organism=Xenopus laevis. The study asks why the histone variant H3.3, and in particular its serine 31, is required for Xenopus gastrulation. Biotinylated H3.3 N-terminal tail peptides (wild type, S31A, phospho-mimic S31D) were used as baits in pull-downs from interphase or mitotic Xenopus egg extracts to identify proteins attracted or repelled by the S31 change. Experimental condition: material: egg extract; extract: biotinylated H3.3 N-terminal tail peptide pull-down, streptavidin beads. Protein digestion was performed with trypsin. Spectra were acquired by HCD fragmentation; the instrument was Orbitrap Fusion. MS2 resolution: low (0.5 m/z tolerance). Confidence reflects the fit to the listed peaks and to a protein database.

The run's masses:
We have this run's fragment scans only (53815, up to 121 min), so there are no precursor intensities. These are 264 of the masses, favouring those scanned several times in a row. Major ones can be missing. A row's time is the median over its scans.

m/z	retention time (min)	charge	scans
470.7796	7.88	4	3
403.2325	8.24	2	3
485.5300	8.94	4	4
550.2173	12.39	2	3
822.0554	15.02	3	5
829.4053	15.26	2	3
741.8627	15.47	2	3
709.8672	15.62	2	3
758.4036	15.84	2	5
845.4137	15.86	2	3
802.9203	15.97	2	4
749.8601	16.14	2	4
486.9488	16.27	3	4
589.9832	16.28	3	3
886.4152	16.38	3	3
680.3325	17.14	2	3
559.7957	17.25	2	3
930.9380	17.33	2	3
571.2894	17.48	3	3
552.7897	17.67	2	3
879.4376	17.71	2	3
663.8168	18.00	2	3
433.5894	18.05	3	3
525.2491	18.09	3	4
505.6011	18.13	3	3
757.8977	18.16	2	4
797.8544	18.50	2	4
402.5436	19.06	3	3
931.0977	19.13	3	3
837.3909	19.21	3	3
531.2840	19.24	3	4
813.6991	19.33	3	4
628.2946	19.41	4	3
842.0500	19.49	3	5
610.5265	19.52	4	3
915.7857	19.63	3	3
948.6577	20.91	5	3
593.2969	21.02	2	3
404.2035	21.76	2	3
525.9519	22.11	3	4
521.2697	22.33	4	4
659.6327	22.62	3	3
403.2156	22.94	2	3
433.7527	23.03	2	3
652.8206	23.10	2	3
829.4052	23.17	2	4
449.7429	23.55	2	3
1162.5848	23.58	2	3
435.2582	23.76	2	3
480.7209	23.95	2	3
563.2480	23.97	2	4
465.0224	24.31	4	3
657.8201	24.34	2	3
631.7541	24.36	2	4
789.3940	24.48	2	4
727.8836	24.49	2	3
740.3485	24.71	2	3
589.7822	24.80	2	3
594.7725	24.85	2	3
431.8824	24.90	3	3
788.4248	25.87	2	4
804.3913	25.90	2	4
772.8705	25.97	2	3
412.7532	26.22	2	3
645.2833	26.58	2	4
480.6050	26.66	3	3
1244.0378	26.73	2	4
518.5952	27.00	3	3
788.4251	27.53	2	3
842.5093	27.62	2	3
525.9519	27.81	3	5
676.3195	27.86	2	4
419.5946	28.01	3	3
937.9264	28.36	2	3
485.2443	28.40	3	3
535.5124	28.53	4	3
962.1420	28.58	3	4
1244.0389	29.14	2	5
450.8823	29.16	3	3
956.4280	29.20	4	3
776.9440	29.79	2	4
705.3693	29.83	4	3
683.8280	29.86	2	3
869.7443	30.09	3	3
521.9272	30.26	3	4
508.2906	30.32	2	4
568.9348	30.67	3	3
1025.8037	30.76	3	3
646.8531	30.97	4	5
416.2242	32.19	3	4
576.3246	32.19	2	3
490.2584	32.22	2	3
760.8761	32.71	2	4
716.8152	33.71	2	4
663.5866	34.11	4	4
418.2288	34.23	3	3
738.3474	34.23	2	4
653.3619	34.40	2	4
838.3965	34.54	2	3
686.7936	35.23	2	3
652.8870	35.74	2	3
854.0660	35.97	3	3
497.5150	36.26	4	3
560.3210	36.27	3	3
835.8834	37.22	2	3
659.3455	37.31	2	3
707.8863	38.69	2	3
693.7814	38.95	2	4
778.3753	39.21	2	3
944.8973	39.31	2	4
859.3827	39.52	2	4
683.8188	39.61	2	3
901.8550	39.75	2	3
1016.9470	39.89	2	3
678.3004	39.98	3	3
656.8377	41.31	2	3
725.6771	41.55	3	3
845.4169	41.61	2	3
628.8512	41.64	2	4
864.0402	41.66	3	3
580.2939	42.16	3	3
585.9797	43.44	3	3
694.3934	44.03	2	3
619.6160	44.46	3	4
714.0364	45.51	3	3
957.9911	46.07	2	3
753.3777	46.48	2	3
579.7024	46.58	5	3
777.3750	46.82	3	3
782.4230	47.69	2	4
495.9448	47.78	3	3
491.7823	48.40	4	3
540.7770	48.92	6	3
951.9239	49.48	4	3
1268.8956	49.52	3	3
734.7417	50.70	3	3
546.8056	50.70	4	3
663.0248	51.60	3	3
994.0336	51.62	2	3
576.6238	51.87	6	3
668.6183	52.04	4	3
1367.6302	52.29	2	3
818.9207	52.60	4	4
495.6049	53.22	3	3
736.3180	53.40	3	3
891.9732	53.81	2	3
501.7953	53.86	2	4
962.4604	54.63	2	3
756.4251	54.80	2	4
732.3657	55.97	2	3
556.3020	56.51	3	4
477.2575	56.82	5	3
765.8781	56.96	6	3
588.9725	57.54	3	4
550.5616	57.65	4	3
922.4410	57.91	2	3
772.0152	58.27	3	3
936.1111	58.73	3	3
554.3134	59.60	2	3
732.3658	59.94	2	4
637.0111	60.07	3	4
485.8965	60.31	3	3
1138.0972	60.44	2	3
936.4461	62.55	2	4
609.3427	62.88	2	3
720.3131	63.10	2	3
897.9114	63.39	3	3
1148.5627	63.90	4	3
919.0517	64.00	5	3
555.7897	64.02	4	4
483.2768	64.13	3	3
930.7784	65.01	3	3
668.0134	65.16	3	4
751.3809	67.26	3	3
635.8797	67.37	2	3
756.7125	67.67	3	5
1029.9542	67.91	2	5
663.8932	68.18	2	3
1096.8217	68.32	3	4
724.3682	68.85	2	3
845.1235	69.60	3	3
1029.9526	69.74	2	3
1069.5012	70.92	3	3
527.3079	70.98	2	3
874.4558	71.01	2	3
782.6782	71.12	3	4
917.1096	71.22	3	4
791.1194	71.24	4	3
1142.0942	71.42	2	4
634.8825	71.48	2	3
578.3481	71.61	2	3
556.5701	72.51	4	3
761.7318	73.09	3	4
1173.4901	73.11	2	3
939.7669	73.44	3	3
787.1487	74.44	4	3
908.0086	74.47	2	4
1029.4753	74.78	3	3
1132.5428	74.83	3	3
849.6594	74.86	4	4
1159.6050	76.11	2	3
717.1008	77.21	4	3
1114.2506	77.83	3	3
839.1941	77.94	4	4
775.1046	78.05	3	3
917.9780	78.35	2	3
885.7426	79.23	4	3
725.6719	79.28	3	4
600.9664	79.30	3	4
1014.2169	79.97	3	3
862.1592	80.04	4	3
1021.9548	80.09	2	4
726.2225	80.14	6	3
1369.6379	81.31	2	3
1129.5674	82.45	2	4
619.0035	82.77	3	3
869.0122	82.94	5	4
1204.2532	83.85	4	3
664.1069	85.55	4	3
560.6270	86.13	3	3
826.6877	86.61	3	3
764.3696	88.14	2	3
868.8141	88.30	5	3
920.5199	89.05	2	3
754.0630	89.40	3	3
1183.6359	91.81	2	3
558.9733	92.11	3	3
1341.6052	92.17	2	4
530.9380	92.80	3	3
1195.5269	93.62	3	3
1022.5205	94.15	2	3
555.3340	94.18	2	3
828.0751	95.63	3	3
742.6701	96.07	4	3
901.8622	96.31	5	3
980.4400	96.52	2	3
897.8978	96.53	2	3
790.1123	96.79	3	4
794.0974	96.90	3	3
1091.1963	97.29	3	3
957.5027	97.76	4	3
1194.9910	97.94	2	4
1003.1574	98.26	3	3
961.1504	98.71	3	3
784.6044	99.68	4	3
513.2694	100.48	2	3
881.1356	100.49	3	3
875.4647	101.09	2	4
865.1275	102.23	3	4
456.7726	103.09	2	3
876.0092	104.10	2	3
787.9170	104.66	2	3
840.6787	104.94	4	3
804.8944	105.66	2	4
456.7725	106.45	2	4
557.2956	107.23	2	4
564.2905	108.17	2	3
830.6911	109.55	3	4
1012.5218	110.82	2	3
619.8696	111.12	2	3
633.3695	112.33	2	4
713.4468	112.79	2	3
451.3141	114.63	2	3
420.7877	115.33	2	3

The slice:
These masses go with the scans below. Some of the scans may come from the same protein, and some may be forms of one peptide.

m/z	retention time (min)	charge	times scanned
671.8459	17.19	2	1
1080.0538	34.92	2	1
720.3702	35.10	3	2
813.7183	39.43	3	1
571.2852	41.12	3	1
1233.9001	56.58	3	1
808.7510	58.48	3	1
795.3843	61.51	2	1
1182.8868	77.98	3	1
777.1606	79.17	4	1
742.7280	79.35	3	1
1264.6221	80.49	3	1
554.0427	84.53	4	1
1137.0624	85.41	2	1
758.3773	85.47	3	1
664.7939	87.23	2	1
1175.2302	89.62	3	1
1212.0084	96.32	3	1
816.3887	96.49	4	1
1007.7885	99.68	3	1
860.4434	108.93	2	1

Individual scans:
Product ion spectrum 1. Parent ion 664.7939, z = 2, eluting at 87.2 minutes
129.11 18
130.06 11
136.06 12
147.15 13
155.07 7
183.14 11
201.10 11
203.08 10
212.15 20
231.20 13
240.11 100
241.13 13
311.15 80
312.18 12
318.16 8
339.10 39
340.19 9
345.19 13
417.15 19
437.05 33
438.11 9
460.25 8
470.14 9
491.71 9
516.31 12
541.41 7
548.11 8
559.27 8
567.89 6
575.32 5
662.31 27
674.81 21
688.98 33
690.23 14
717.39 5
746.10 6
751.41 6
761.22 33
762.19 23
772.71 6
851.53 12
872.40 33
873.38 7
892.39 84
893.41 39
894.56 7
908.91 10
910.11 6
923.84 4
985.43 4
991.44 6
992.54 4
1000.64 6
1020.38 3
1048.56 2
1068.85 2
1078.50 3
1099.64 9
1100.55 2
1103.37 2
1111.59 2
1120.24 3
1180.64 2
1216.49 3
Match: no confident match

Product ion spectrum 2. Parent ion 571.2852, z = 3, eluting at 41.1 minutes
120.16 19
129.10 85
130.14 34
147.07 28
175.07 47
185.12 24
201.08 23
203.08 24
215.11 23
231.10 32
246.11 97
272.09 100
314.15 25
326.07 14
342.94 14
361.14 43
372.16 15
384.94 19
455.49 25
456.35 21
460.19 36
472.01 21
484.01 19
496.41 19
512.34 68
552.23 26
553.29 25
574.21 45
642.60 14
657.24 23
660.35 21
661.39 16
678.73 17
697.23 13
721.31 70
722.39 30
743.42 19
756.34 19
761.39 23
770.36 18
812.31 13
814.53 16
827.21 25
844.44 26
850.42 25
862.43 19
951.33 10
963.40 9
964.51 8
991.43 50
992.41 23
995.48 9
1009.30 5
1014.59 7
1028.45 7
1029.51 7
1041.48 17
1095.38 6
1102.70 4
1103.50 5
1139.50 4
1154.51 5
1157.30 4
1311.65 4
Match: GVFREATTEFNVDAR
Confidence: 99%
What each peak is: 120.16 [imm. F]; 129.10 [a2]; 175.07 [y1]; 231.10 [b4 2+ or y4 2+]; 246.11 [y2]; 361.14 [y3]; 372.16 [b7-H2O 2+]; 460.19 [y4 or b4]; 496.41 [b9 2+]; 574.21 [y5]; 660.35 [b6]; 721.31 [y6]; 722.39 [y6 isotope]; 761.39 [b7]; 850.42 [y7]; 862.43 [b8]; 951.33 [y8]; 991.43 [b9]; 992.41 [b9 isotope]

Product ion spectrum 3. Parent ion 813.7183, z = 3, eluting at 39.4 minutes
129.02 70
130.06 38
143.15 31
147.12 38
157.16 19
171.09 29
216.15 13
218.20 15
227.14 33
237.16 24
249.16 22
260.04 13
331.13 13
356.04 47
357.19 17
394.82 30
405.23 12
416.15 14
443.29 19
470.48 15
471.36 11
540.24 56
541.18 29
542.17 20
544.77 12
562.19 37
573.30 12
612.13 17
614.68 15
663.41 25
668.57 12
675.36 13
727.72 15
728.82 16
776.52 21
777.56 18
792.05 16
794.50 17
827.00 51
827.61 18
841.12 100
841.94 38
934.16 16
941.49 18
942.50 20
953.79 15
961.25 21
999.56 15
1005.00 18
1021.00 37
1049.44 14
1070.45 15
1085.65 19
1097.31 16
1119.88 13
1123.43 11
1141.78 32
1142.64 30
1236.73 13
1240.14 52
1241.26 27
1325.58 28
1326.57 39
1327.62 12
Match: GLENMDVPEEPSAESDAQPPKAK
Confidence: 99%
What each peak is: 129.02 [y1-H2O]; 143.15 [a2]; 147.12 [y1]; 171.09 [b2]; 218.20 [y2]; 443.29 [y4]; 540.24 [y5]; 614.68 [y12 2+]; 663.41 [y13 2+]; 668.57 [y6]; 727.72 [y14 2+]; 841.12 [y16 2+]; 941.49 [y9]; 1070.45 [y10 or y20 2+]; 1141.78 [y11]; 1325.58 [y13]

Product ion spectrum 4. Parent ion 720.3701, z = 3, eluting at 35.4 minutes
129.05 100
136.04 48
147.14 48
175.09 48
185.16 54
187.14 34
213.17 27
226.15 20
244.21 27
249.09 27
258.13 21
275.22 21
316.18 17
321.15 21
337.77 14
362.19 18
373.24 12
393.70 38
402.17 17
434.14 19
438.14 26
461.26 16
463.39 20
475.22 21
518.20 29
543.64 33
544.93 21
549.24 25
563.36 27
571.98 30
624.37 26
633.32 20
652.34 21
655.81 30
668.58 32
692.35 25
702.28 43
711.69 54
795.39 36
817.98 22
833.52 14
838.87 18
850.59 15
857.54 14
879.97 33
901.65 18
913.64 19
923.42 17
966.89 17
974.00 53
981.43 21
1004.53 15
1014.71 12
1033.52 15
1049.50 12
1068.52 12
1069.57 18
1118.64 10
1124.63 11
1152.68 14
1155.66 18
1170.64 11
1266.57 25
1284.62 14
Match: LVTSHSLHESSSVFVDSVTK
Confidence: 99%
What each peak is: 129.05 [y1-H2O]; 147.14 [y1]; 185.16 [a2]; 213.17 [b2]; 275.22 [y5 2+]; 373.24 [a4]; 393.70 [b11 3+]; 434.14 [y4]; 549.24 [y5]; 624.37 [b12-H2O 2+]; 633.32 [b12 2+]; 711.69 [y13 2+]; 795.39 [y7]; 857.54 [b8-H2O]; 879.97 [y16 2+]; 923.42 [y17 2+]; 974.00 [y18 2+]; 981.43 [y9]; 1004.53 [b9]; 1068.52 [y10]; 1155.66 [y11]; 1284.62 [y12]

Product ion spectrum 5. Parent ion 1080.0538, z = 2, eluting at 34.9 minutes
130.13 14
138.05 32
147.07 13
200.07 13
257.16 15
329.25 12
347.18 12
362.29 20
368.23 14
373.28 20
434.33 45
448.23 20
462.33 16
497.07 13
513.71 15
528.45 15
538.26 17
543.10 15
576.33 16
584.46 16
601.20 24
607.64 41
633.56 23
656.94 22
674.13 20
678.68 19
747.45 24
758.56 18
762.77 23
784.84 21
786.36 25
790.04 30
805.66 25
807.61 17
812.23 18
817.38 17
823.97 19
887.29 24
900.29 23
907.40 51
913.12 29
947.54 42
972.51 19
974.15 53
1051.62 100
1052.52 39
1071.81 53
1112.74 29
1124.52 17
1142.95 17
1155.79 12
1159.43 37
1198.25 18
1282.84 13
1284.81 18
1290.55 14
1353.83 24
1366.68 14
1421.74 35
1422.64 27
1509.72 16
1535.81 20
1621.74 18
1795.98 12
Same neutral mass as scan 4, in a different charge state and at about the same time. The peaks in common include scan 4's b12 2+, y1, y4, y11, y12 and y18 2+.
Match: LVTSHSLHESSSVFVDSVTK
Confidence: 99%
What each peak is: 130.13 [y1-NH3]; 147.07 [y1]; 329.25 [y3-H2O]; 347.18 [y3]; 373.28 [a4]; 434.33 [y4]; 538.26 [b5]; 633.56 [b12 2+]; 907.40 [b17 2+]; 974.15 [y18 2+]; 1051.62 [y10-NH3]; 1052.52 [y10-NH3 isotope]; 1155.79 [y11]; 1284.81 [y12]; 1421.74 [y13]; 1422.64 [y13 isotope]; 1621.74 [y15]

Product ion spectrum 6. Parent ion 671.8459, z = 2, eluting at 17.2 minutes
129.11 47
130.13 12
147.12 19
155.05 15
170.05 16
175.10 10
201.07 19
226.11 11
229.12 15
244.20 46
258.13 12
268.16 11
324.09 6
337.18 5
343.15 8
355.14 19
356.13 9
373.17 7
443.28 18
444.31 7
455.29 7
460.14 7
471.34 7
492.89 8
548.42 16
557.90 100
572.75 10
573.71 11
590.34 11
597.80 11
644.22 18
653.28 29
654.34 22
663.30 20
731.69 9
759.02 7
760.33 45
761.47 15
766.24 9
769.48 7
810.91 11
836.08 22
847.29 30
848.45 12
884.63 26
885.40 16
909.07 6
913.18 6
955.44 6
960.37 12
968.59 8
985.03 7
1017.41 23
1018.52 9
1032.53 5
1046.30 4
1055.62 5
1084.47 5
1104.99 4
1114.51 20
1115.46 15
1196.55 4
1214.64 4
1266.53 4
Match: VEPGLSPDNSTVK
Confidence: 99%
What each peak is: 129.11 [y1-H2O]; 147.12 [y1]; 201.07 [a2]; 229.12 [b2]; 355.14 [a4]; 557.90 [y11 2+]; 663.30 [y6]; 760.33 [y7]; 761.47 [y7 isotope]; 847.29 [y8]; 848.45 [y8 isotope]; 960.37 [y9]; 1017.41 [y10]; 1018.52 [y10 isotope]; 1114.51 [y11]; 1115.46 [y11 isotope]; 1196.55 [b12]

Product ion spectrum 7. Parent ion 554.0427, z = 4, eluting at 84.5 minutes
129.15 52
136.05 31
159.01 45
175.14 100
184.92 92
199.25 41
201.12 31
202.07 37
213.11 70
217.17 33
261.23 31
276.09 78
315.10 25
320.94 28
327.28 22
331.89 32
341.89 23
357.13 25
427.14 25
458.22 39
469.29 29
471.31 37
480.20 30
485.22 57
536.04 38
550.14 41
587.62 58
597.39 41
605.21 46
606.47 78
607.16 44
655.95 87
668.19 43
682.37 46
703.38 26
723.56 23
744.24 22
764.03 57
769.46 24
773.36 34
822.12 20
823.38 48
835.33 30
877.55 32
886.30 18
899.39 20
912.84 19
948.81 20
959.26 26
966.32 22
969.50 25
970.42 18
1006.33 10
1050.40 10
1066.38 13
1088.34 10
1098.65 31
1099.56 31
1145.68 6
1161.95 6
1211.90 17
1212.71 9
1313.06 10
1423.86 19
Match: NSAADLSMLVLESLEKHEVK
Confidence: 99%
What each peak is: 129.15 [y1-H2O]; 202.07 [b2]; 320.94 [y5 2+]; 327.28 [b4-NH3]; 357.13 [y3-H2O]; 606.47 [y10 2+]; 655.95 [y11 2+]; 703.38 [y12-H2O 2+]; 769.46 [y6]; 886.30 [b9-NH3]; 969.50 [y8]; 970.42 [y8 isotope]; 1006.33 [y18 2+]; 1050.40 [y19 2+]; 1098.65 [y9]; 1211.90 [y10]; 1212.71 [y10 isotope]; 1423.86 [y12]

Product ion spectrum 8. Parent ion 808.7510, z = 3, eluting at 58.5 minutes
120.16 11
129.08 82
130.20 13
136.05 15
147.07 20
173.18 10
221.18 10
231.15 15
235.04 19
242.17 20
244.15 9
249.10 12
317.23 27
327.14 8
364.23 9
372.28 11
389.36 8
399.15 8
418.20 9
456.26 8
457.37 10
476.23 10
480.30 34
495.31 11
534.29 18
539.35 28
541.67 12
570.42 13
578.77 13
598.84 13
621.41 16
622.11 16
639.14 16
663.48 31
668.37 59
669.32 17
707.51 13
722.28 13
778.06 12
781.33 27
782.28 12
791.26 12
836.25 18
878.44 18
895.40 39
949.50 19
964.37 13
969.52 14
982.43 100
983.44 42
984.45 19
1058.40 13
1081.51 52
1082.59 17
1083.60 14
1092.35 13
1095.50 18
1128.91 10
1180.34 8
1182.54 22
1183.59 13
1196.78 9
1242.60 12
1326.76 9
Match: LKPHEFQGGTFTVSNLGMYGIK
Confidence: 99%
What each peak is: 120.16 [imm. F]; 129.08 [y1-H2O]; 136.05 [imm. Y]; 147.07 [y1]; 242.17 [b2]; 317.23 [y3]; 476.23 [b4]; 480.30 [y4]; 622.11 [b11 2+]; 663.48 [b12-H2O 2+]; 668.37 [y6]; 669.32 [y6 isotope]; 781.33 [y7]; 782.28 [y7 isotope]; 878.44 [y8-NH3]; 895.40 [y8]; 982.43 [y9]; 983.44 [y9 isotope]; 1081.51 [y10]; 1082.59 [y10 isotope]; 1095.50 [b10]; 1182.54 [y11]; 1183.59 [y11 isotope]; 1242.60 [b11]

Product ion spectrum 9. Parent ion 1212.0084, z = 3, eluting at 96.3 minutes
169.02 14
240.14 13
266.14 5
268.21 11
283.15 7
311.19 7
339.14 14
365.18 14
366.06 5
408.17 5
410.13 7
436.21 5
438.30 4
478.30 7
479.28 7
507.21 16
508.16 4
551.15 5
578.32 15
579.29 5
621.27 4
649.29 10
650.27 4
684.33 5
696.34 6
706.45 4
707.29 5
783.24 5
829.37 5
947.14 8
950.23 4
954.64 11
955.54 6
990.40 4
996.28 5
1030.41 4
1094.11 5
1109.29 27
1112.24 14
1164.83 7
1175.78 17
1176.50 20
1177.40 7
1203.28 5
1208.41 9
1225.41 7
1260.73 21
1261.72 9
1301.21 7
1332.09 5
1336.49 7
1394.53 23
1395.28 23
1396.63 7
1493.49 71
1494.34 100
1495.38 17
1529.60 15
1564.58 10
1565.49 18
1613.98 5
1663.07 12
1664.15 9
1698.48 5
Match: AAPAPVAAPTPAVAVPSPAVAAVPSGVFTDVPISNIRR
Confidence: 90%
What each peak is: 240.14 [b3]; 283.15 [a4]; 311.19 [b4]; 408.17 [b5]; 507.21 [b6]; 508.16 [b6 isotope]; 578.32 [b7]; 579.29 [b7 isotope]; 649.29 [b8]; 650.27 [b8 isotope]; 950.23 [y18 2+]; 954.64 [y8]; 955.54 [y8 isotope]; 1175.78 [y23 2+]; 1225.41 [y24 2+]; 1260.73 [y25 2+]; 1301.21 [y26-H2O 2+]; 1394.53 [y28 2+]; 1493.49 [y30 2+]; 1564.58 [y32 2+]; 1613.98 [y33 2+]

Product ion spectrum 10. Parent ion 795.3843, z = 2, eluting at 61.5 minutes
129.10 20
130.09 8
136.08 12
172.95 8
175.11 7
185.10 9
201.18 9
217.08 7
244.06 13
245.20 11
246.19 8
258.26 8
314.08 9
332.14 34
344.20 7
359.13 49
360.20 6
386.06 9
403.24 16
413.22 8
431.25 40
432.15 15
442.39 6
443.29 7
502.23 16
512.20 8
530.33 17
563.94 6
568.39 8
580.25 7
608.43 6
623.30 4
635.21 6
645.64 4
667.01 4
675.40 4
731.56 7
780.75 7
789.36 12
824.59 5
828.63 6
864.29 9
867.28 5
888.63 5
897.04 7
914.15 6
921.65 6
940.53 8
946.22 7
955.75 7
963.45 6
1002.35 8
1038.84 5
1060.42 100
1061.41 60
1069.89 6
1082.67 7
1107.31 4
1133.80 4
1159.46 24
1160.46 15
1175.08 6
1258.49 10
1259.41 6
Match: SPFVVPVTEGCDPSR
Confidence: 99%
What each peak is: 175.11 [y1]; 185.10 [b2]; 244.06 [y2-H2O]; 314.08 [b3-H2O]; 332.14 [b3]; 359.13 [y3]; 360.20 [y3 isotope]; 403.24 [a4]; 413.22 [b4-H2O]; 431.25 [b4]; 432.15 [b4 isotope]; 502.23 [a5]; 512.20 [b5-H2O]; 530.33 [b5]; 580.25 [y11 2+]; 864.29 [y8]; 963.45 [y9]; 1060.42 [y10]; 1061.41 [y10 isotope]; 1159.46 [y11]; 1160.46 [y11 isotope]; 1258.49 [y12]; 1259.41 [y12 isotope]

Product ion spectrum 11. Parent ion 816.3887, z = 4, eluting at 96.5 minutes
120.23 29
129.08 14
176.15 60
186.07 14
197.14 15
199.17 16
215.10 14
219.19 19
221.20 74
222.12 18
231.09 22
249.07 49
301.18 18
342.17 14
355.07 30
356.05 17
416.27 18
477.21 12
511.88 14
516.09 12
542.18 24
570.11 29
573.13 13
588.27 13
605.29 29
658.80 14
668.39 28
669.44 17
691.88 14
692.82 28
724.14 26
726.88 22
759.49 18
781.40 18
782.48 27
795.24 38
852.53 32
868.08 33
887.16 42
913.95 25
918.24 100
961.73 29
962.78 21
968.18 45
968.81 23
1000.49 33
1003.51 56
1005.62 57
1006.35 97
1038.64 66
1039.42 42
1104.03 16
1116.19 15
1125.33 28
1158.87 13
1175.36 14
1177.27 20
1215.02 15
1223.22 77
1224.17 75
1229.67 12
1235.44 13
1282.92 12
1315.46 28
Match: FTLDCTHPVEDGIMDAANFEQFLHDRIK
Confidence: 99%
What each peak is: 129.08 [y1-H2O]; 221.20 [a2]; 231.09 [b2-H2O]; 249.07 [b2]; 416.27 [y3]; 477.21 [b4]; 668.39 [y5]; 724.14 [y11 2+]; 759.49 [y12 2+]; 781.40 [y6]; 795.24 [y13 2+]; 852.53 [y14 2+]; 918.24 [y15 2+]; 968.18 [y25 3+]; 1005.62 [y26 3+]; 1104.03 [b20 2+]; 1116.19 [y19-H2O 2+]; 1125.33 [y19 2+]; 1223.22 [y21 2+]; 1315.46 [b12]

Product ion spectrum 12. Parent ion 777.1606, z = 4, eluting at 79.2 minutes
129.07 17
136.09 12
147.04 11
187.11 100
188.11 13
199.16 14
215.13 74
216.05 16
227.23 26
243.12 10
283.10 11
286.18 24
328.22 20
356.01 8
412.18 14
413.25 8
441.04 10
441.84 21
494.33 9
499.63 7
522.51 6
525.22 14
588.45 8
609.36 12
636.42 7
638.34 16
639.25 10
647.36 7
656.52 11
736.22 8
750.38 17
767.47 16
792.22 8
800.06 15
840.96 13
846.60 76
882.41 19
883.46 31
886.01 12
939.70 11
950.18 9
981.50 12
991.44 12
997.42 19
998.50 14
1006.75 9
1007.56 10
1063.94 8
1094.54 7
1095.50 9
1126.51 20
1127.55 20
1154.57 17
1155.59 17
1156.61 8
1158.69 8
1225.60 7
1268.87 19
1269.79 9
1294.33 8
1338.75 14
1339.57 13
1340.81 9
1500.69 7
Match: TIILEPGKEILQGDVGCNVEDPYKTFVK
Confidence: 99%
What each peak is: 129.07 [y1-H2O]; 136.09 [imm. Y]; 147.04 [y1]; 187.11 [a2]; 215.13 [b2]; 328.22 [b3]; 441.84 [y7 2+]; 494.33 [y4]; 499.63 [y8 2+]; 750.38 [y13 2+]; 767.47 [y6-H2O]; 800.06 [y14 2+]; 882.41 [y7]; 886.01 [y16 2+]; 950.18 [y17 2+]; 981.50 [b9]; 997.42 [y8]; 998.50 [y8 isotope]; 1006.75 [y18 2+]; 1094.54 [b10]; 1126.51 [y9]; 1127.55 [y20 2+]; 1225.60 [y10]; 1268.87 [y23 2+]

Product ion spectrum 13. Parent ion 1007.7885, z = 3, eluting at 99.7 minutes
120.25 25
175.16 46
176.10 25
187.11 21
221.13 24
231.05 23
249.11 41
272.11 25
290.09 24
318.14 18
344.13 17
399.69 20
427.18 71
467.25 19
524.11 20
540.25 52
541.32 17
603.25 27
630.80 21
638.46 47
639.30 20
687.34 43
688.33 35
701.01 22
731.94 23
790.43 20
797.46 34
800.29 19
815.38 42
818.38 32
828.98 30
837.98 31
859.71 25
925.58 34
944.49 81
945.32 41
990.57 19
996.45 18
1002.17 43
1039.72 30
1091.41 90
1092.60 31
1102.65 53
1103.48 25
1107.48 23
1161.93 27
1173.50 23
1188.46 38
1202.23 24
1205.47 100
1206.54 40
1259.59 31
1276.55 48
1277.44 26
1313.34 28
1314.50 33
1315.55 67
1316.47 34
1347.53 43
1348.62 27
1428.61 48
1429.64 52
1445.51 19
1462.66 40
Compared with scan 11, this peptide measures about 241.18 Da lighter. The peaks in common include that scan's b2 and b12. Shifted by that mass, divided by the ion's charge: scan 11's y3 to 175.16 (y1 here), y5 to 427.18 (y3 here), y6 to 540.25 (y4 here), y11 2+ to 603.25 (y9 2+ here), y14 2+ to 731.94 (y12 2+ here).
Match: FTLDCTHPVEDGIMDAANFEQFLHDR
Confidence: 99%
What each peak is: 175.16 [y1]; 221.13 [a2]; 231.05 [b2-H2O]; 249.11 [b2]; 272.11 [y2-H2O]; 290.09 [y2]; 344.13 [b3-H2O or y5 2+]; 427.18 [y3]; 540.25 [y4]; 541.32 [y4 isotope]; 603.25 [y9 2+]; 687.34 [y5]; 731.94 [y12 2+]; 797.46 [y13 2+]; 800.29 [b7-H2O]; 815.38 [y6]; 818.38 [b7]; 828.98 [b15-H2O 2+]; 837.98 [b15 2+]; 944.49 [y7]; 945.32 [y7 isotope]; 996.45 [b9-H2O]; 1039.72 [b19 2+]; 1091.41 [y8]; 1092.60 [y8 isotope]; 1102.65 [y19 2+]; 1205.47 [y9]; 1206.54 [y9 isotope]; 1259.59 [y10-NH3]; 1276.55 [y10]; 1277.44 [y10 isotope]; 1315.55 [b12]; 1316.47 [b12 isotope]; 1347.53 [y11]; 1348.62 [y11 isotope]; 1428.61 [b13]; 1429.64 [b13 isotope]; 1462.66 [y12]

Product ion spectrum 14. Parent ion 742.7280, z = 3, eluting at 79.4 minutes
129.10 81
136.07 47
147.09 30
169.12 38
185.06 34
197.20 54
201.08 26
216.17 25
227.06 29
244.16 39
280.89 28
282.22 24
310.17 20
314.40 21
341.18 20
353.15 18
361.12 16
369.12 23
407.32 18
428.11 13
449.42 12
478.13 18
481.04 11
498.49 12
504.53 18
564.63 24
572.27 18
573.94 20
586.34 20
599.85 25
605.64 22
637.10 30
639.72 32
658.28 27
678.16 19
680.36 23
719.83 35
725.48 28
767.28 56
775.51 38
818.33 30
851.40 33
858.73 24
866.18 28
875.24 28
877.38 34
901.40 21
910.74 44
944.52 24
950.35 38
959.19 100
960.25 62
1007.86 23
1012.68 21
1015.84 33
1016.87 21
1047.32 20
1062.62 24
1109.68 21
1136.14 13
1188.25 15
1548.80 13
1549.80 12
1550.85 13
Match: VPLPALSPTMQMGTIARWEK
Confidence: 99%
What each peak is: 129.10 [y1-H2O]; 147.09 [y1]; 169.12 [a2]; 197.20 [b2]; 282.22 [a3]; 310.17 [b3]; 407.32 [b4]; 478.13 [b5]; 481.04 [y8 2+]; 504.53 [b10 2+]; 639.72 [y17 3+]; 775.51 [b8]; 818.33 [y14 2+]; 866.18 [y15-H2O 2+]; 875.24 [y15 2+]; 910.74 [y16 2+]; 959.19 [y17 2+]; 1015.84 [y18 2+]; 1548.80 [y13]; 1549.80 [y13 isotope]

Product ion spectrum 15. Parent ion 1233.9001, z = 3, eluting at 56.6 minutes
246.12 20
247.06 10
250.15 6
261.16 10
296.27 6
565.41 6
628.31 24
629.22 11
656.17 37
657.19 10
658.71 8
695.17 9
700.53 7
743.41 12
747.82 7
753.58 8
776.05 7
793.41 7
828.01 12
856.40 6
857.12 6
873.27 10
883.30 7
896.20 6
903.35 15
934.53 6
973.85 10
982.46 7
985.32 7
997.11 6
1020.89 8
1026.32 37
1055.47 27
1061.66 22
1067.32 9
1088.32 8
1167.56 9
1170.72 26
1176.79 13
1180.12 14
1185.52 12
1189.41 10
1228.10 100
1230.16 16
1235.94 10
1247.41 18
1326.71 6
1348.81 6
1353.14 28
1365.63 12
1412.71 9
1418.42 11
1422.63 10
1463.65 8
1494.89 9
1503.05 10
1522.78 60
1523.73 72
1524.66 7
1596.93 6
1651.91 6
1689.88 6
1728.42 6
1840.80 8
Match: FLEEHPGGEEVLREQAGGDATETFEDIGHSTDAR
Confidence: 90%
What each peak is: 246.12 [y2]; 261.16 [b2]; 628.31 [a5]; 656.17 [b5]; 657.19 [b5 isotope]; 743.41 [y7]; 856.40 [y8]; 1026.32 [b19 2+]; 1061.66 [b20 2+]; 1167.56 [b22-H2O 2+]; 1176.79 [b22 2+]; 1228.10 [precursor-H2O 3+]; 1247.41 [y11]; 1422.63 [b26 2+]; 1522.78 [y29 2+]

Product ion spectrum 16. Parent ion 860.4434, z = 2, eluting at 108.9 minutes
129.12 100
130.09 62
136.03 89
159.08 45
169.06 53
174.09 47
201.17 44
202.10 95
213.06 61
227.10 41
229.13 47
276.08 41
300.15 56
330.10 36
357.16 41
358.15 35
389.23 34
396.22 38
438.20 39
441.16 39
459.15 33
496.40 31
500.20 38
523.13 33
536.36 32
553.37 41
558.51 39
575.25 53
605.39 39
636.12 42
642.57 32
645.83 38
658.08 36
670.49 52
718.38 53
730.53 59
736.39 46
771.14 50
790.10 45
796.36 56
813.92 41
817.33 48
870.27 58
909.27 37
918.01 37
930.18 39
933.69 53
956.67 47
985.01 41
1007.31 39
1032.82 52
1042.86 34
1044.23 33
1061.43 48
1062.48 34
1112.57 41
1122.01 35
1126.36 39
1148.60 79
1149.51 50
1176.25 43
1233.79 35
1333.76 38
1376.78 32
Relative to scan 7, the neutral mass is about 493.27 Da lighter. Shared peaks include scan 7's b2. Shifted by that mass: scan 7's y6 to 276.08 (y2 here), y9 to 605.39 (y5 here), y10 to 718.38 (y6 here).
Match: NSAADLSMLVLESLEK
Confidence: 99%
What each peak is: 129.12 [y1-H2O]; 174.09 [a2]; 202.10 [b2]; 276.08 [y2]; 389.23 [y3]; 441.16 [b5-H2O]; 459.15 [b5]; 605.39 [y5]; 718.38 [y6]; 817.33 [y7]; 1061.43 [y9]; 1062.48 [y9 isotope]; 1148.60 [y10]; 1149.51 [y10 isotope]; 1376.78 [y12]

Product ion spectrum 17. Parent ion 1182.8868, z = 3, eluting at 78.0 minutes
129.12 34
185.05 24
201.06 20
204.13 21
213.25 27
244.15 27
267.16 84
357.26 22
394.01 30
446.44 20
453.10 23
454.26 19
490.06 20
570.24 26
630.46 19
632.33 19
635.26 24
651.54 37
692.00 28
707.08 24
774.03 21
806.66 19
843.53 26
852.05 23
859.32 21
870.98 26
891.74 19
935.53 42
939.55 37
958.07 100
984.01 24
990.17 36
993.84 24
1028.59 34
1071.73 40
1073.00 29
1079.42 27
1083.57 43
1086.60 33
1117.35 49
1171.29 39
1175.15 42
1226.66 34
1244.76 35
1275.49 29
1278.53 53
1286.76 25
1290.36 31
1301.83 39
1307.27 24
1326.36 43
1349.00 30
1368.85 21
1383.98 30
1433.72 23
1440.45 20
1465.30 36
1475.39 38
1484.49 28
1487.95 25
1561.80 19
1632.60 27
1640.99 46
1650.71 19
Match: HEWQTNTYDDINDPCNLADKLGGNTVVSLEGK
Confidence: 90%
What each peak is: 129.12 [y1-H2O]; 204.13 [y2]; 267.16 [b2]; 446.44 [y4]; 453.10 [b3]; 632.33 [y6]; 651.54 [y13 2+]; 939.55 [b25 3+]; 958.07 [y19 2+]; 1073.00 [y21 2+]; 1290.36 [b10]; 1301.83 [y13]; 1349.00 [b24-H2O 2+]; 1487.95 [y15]; 1632.60 [b13]; 1640.99 [y30 2+]

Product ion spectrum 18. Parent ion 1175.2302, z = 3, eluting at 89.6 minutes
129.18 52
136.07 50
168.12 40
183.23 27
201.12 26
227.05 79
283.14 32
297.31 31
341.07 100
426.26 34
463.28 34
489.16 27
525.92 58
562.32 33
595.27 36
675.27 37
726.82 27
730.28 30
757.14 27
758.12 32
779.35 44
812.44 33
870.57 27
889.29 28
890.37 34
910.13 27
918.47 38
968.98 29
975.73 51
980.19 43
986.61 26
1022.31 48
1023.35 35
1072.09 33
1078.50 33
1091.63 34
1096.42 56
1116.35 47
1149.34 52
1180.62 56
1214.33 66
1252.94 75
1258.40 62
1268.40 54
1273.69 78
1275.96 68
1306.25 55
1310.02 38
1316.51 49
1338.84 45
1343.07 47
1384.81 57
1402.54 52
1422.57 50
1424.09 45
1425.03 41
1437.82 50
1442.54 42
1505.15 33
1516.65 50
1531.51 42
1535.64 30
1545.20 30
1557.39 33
Match: VGEPGQAGDPGMVSAYGPGLEGGTTGSAAEFIVNTTK at M+1
Confidence: 90%
What each peak is: 129.18 [a2 or y1-H2O]; 136.07 [imm. Y]; 183.23 [b4-H2O 2+]; 463.28 [y4]; 562.32 [y5]; 675.27 [y6]; 889.29 [y18-H2O 2+]; 975.73 [y20 2+]; 1022.31 [y9]; 1023.35 [y9 isotope]; 1096.42 [b12]; 1180.62 [y11]; 1214.33 [y25 2+]; 1338.84 [y13]; 1442.54 [y30 2+]; 1516.65 [b16]; 1535.64 [y16-H2O]

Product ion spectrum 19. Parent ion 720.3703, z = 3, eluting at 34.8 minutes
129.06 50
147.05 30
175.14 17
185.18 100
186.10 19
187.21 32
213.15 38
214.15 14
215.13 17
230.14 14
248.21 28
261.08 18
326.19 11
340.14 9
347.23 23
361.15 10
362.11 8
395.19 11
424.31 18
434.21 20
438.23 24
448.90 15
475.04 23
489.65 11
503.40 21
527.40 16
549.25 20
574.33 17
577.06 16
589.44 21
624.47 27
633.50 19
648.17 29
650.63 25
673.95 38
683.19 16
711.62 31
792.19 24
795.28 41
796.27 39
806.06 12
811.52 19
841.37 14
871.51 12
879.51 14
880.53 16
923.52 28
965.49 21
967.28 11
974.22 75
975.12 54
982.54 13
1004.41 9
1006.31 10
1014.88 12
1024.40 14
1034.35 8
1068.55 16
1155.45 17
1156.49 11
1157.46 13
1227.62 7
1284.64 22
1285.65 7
The same precursor as scan 4. Shared peaks include that scan's y5, y7, y10, y11, y12, y13 2+, y17 2+ and y18 2+.
Match: LVTSHSLHESSSVFVDSVTK
Confidence: 99%
What each peak is: 129.06 [y1-H2O]; 147.05 [y1]; 185.18 [a2]; 213.15 [b2]; 230.14 [y2-H2O]; 248.21 [y2]; 347.23 [y3]; 434.21 [y4]; 438.23 [b8 2+]; 549.25 [y5]; 624.47 [b12-H2O 2+]; 633.50 [b12 2+]; 673.95 [b13-H2O 2+]; 711.62 [y13 2+]; 795.28 [y7]; 806.06 [b15 2+]; 811.52 [y15 2+]; 923.52 [y17 2+]; 974.22 [y18 2+]; 1004.41 [b9]; 1068.55 [y10]; 1155.45 [y11]; 1156.49 [y11 isotope]; 1284.64 [y12]; 1285.65 [y12 isotope]

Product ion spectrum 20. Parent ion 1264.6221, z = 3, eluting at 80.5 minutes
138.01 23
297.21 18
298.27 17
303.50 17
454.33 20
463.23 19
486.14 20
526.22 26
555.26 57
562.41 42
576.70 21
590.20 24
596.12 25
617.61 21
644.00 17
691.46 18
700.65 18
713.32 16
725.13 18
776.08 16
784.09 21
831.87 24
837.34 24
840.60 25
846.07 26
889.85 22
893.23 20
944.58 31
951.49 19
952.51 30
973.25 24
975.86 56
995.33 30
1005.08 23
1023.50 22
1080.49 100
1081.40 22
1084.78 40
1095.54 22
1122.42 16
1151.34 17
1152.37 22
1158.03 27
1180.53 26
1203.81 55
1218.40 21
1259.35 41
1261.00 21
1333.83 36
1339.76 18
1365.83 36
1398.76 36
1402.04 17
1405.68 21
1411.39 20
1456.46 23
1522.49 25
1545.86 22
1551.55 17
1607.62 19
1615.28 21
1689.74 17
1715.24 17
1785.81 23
Match: IRVGEPGQAGDPGMVSAYGPGLEGGTTGSAAEFIVNTTK
Confidence: 90%
What each peak is: 463.23 [y4]; 555.26 [b5]; 562.41 [y5]; 837.34 [b8]; 951.49 [y8]; 975.86 [y20 2+]; 1080.49 [b11]; 1081.40 [b11 isotope]; 1180.53 [y11]; 1785.81 [b18]

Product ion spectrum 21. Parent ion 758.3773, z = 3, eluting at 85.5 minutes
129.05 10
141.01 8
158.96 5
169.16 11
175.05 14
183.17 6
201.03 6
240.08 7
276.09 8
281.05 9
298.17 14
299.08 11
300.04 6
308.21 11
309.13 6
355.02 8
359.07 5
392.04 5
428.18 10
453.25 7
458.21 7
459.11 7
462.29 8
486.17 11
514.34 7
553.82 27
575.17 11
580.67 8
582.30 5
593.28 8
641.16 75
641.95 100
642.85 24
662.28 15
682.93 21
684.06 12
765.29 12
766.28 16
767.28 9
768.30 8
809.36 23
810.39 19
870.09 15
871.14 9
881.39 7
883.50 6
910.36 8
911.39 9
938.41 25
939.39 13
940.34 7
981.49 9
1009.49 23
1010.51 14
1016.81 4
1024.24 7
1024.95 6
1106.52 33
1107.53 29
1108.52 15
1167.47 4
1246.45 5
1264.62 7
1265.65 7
Match: AGGPGLEQAEVGTPAEFSIWTR
Confidence: 99%
What each peak is: 129.05 [b2]; 158.96 [imm. W]; 175.05 [y1]; 276.09 [y2]; 453.25 [b6]; 462.29 [y3]; 553.82 [y9 2+]; 575.17 [y4 or b13-H2O 2+]; 582.30 [b7]; 662.28 [y5]; 809.36 [y6]; 910.36 [b10]; 911.39 [y16 2+]; 938.41 [y7]; 939.39 [y7 isotope]; 1009.49 [y8]; 1010.51 [y8 isotope]; 1106.52 [y9]; 1167.47 [b13]

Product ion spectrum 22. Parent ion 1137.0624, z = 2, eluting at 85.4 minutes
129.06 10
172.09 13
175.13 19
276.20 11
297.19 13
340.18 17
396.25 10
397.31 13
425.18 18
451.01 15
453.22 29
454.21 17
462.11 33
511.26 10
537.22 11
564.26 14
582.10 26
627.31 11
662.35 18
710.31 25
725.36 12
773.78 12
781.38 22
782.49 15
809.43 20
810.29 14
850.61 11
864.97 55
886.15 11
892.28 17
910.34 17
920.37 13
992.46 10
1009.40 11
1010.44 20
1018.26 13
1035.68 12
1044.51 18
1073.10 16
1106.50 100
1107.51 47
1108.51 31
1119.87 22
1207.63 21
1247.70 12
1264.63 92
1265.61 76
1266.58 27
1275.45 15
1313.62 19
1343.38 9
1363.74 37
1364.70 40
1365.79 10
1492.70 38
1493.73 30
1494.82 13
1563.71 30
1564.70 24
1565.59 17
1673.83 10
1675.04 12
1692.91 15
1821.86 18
The same neutral mass as scan 21, in a different charge state and at about the same time. Shared peaks include scan 21's b6, b10, y1, y2, y3, y5, y6 and y9.
Match: AGGPGLEQAEVGTPAEFSIWTR
Confidence: 99%
What each peak is: 129.06 [b2]; 175.13 [y1]; 276.20 [y2]; 340.18 [b5]; 425.18 [a6]; 453.22 [b6]; 462.11 [y3]; 564.26 [b7-H2O]; 662.35 [y5]; 710.31 [b8]; 781.38 [b9]; 809.43 [y6]; 910.34 [b10]; 920.37 [y7-H2O]; 992.46 [b11-NH3 or y8-NH3]; 1009.40 [y8 or b11]; 1035.68 [y19-H2O 2+]; 1044.51 [y19 2+]; 1073.10 [y20 2+]; 1106.50 [y9]; 1107.51 [y9 isotope]; 1207.63 [y10]; 1264.63 [y11]; 1265.61 [y11 isotope]; 1363.74 [y12]; 1492.70 [y13]; 1493.73 [y13 isotope]; 1563.71 [y14]; 1564.70 [y14 isotope]; 1673.83 [y15-H2O]

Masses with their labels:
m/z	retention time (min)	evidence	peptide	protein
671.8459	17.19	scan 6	VEPGLSPDNSTVK	Filamin-A isoform X1 (A0A8J1LP05)
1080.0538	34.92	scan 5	LVTSHSLHESSSVFVDSVTK	Filamin-A isoform X1 (A0A8J1LP05)
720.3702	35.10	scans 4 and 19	LVTSHSLHESSSVFVDSVTK	Filamin-A isoform X1 (A0A8J1LP05)
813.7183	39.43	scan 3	GLENMDVPEEPSAESDAQPPKAK	ncapd2.S
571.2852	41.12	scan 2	GVFREATTEFNVDAR	Filamin-A isoform X1 (A0A8J1LP05)
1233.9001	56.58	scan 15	FLEEHPGGEEVLREQAGGDATETFEDIGHSTDAR	cyb5a.L
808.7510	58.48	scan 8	LKPHEFQGGTFTVSNLGMYGIK	dlat.L
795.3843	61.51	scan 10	SPFVVPVTEGCDPSR	Filamin-A isoform X1 (A0A8J1LP05)
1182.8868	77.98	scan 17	HEWQTNTYDDINDPCNLADKLGGNTVVSLEGK	cfl1-b
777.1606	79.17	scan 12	TIILEPGKEILQGDVGCNVEDPYKTFVK	cfl1-b
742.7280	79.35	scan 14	VPLPALSPTMQMGTIARWEK	dlat.L
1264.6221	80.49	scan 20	IRVGEPGQAGDPGMVSAYGPGLEGGTTGSAAEFIVNTTK	Filamin-A isoform X1 (A0A8J1LP05)
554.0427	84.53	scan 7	NSAADLSMLVLESLEKHEVK	get4-b (or a close relative)
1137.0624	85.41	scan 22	AGGPGLEQAEVGTPAEFSIWTR	Filamin-A isoform X1 (A0A8J1LP05)
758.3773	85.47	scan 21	AGGPGLEQAEVGTPAEFSIWTR	Filamin-A isoform X1 (A0A8J1LP05)
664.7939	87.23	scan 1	no label	-
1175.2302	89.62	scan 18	VGEPGQAGDPGMVSAYGPGLEGGTTGSAAEFIVNTTK at M+1	Filamin-A isoform X1 (A0A8J1LP05)
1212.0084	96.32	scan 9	AAPAPVAAPTPAVAVPSPAVAAVPSGVFTDVPISNIRR	dlat.L
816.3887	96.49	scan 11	FTLDCTHPVEDGIMDAANFEQFLHDRIK	rpl22
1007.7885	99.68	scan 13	FTLDCTHPVEDGIMDAANFEQFLHDR	rpl22
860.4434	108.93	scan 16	NSAADLSMLVLESLEK	get4-b (or a close relative)

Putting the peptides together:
- Scans 2, 4, 5, 6, 10, 18, 19, 20, 21 and 22: 7 peptides of Filamin-A isoform X1 (LOC108699999, A0A8J1LP05). These scans cover residues 1019-1031, 1268-1282, 1342-1356, 2240-2261, 2415-2453 and 2518-2537 of its 2644 residues.
- Scans 7 and 16: 2 peptides of Golgi to ER traffic protein 4 homolog B (get4-b, Q6GLK9). These scans cover residues 78-97 of its 325 residues. Each could also come from a close relative.
- Scans 8, 9 and 14: 3 peptides of Acetyltransferase component of pyruvate dehydrogenase complex (dlat.L, A0AUS4). These scans cover residues 75-94, 373-410 and 534-555 of its 628 residues.
- Scans 11 and 13: 2 peptides of Large ribosomal subunit protein eL22 (rpl22, P50886). These scans cover residues 21-48 of its 128 residues.
- Scans 12 and 17: 2 peptides of Cofilin-1-B (cfl1-b, P45593). These scans cover residues 46-73 and 133-164 of its 168 residues.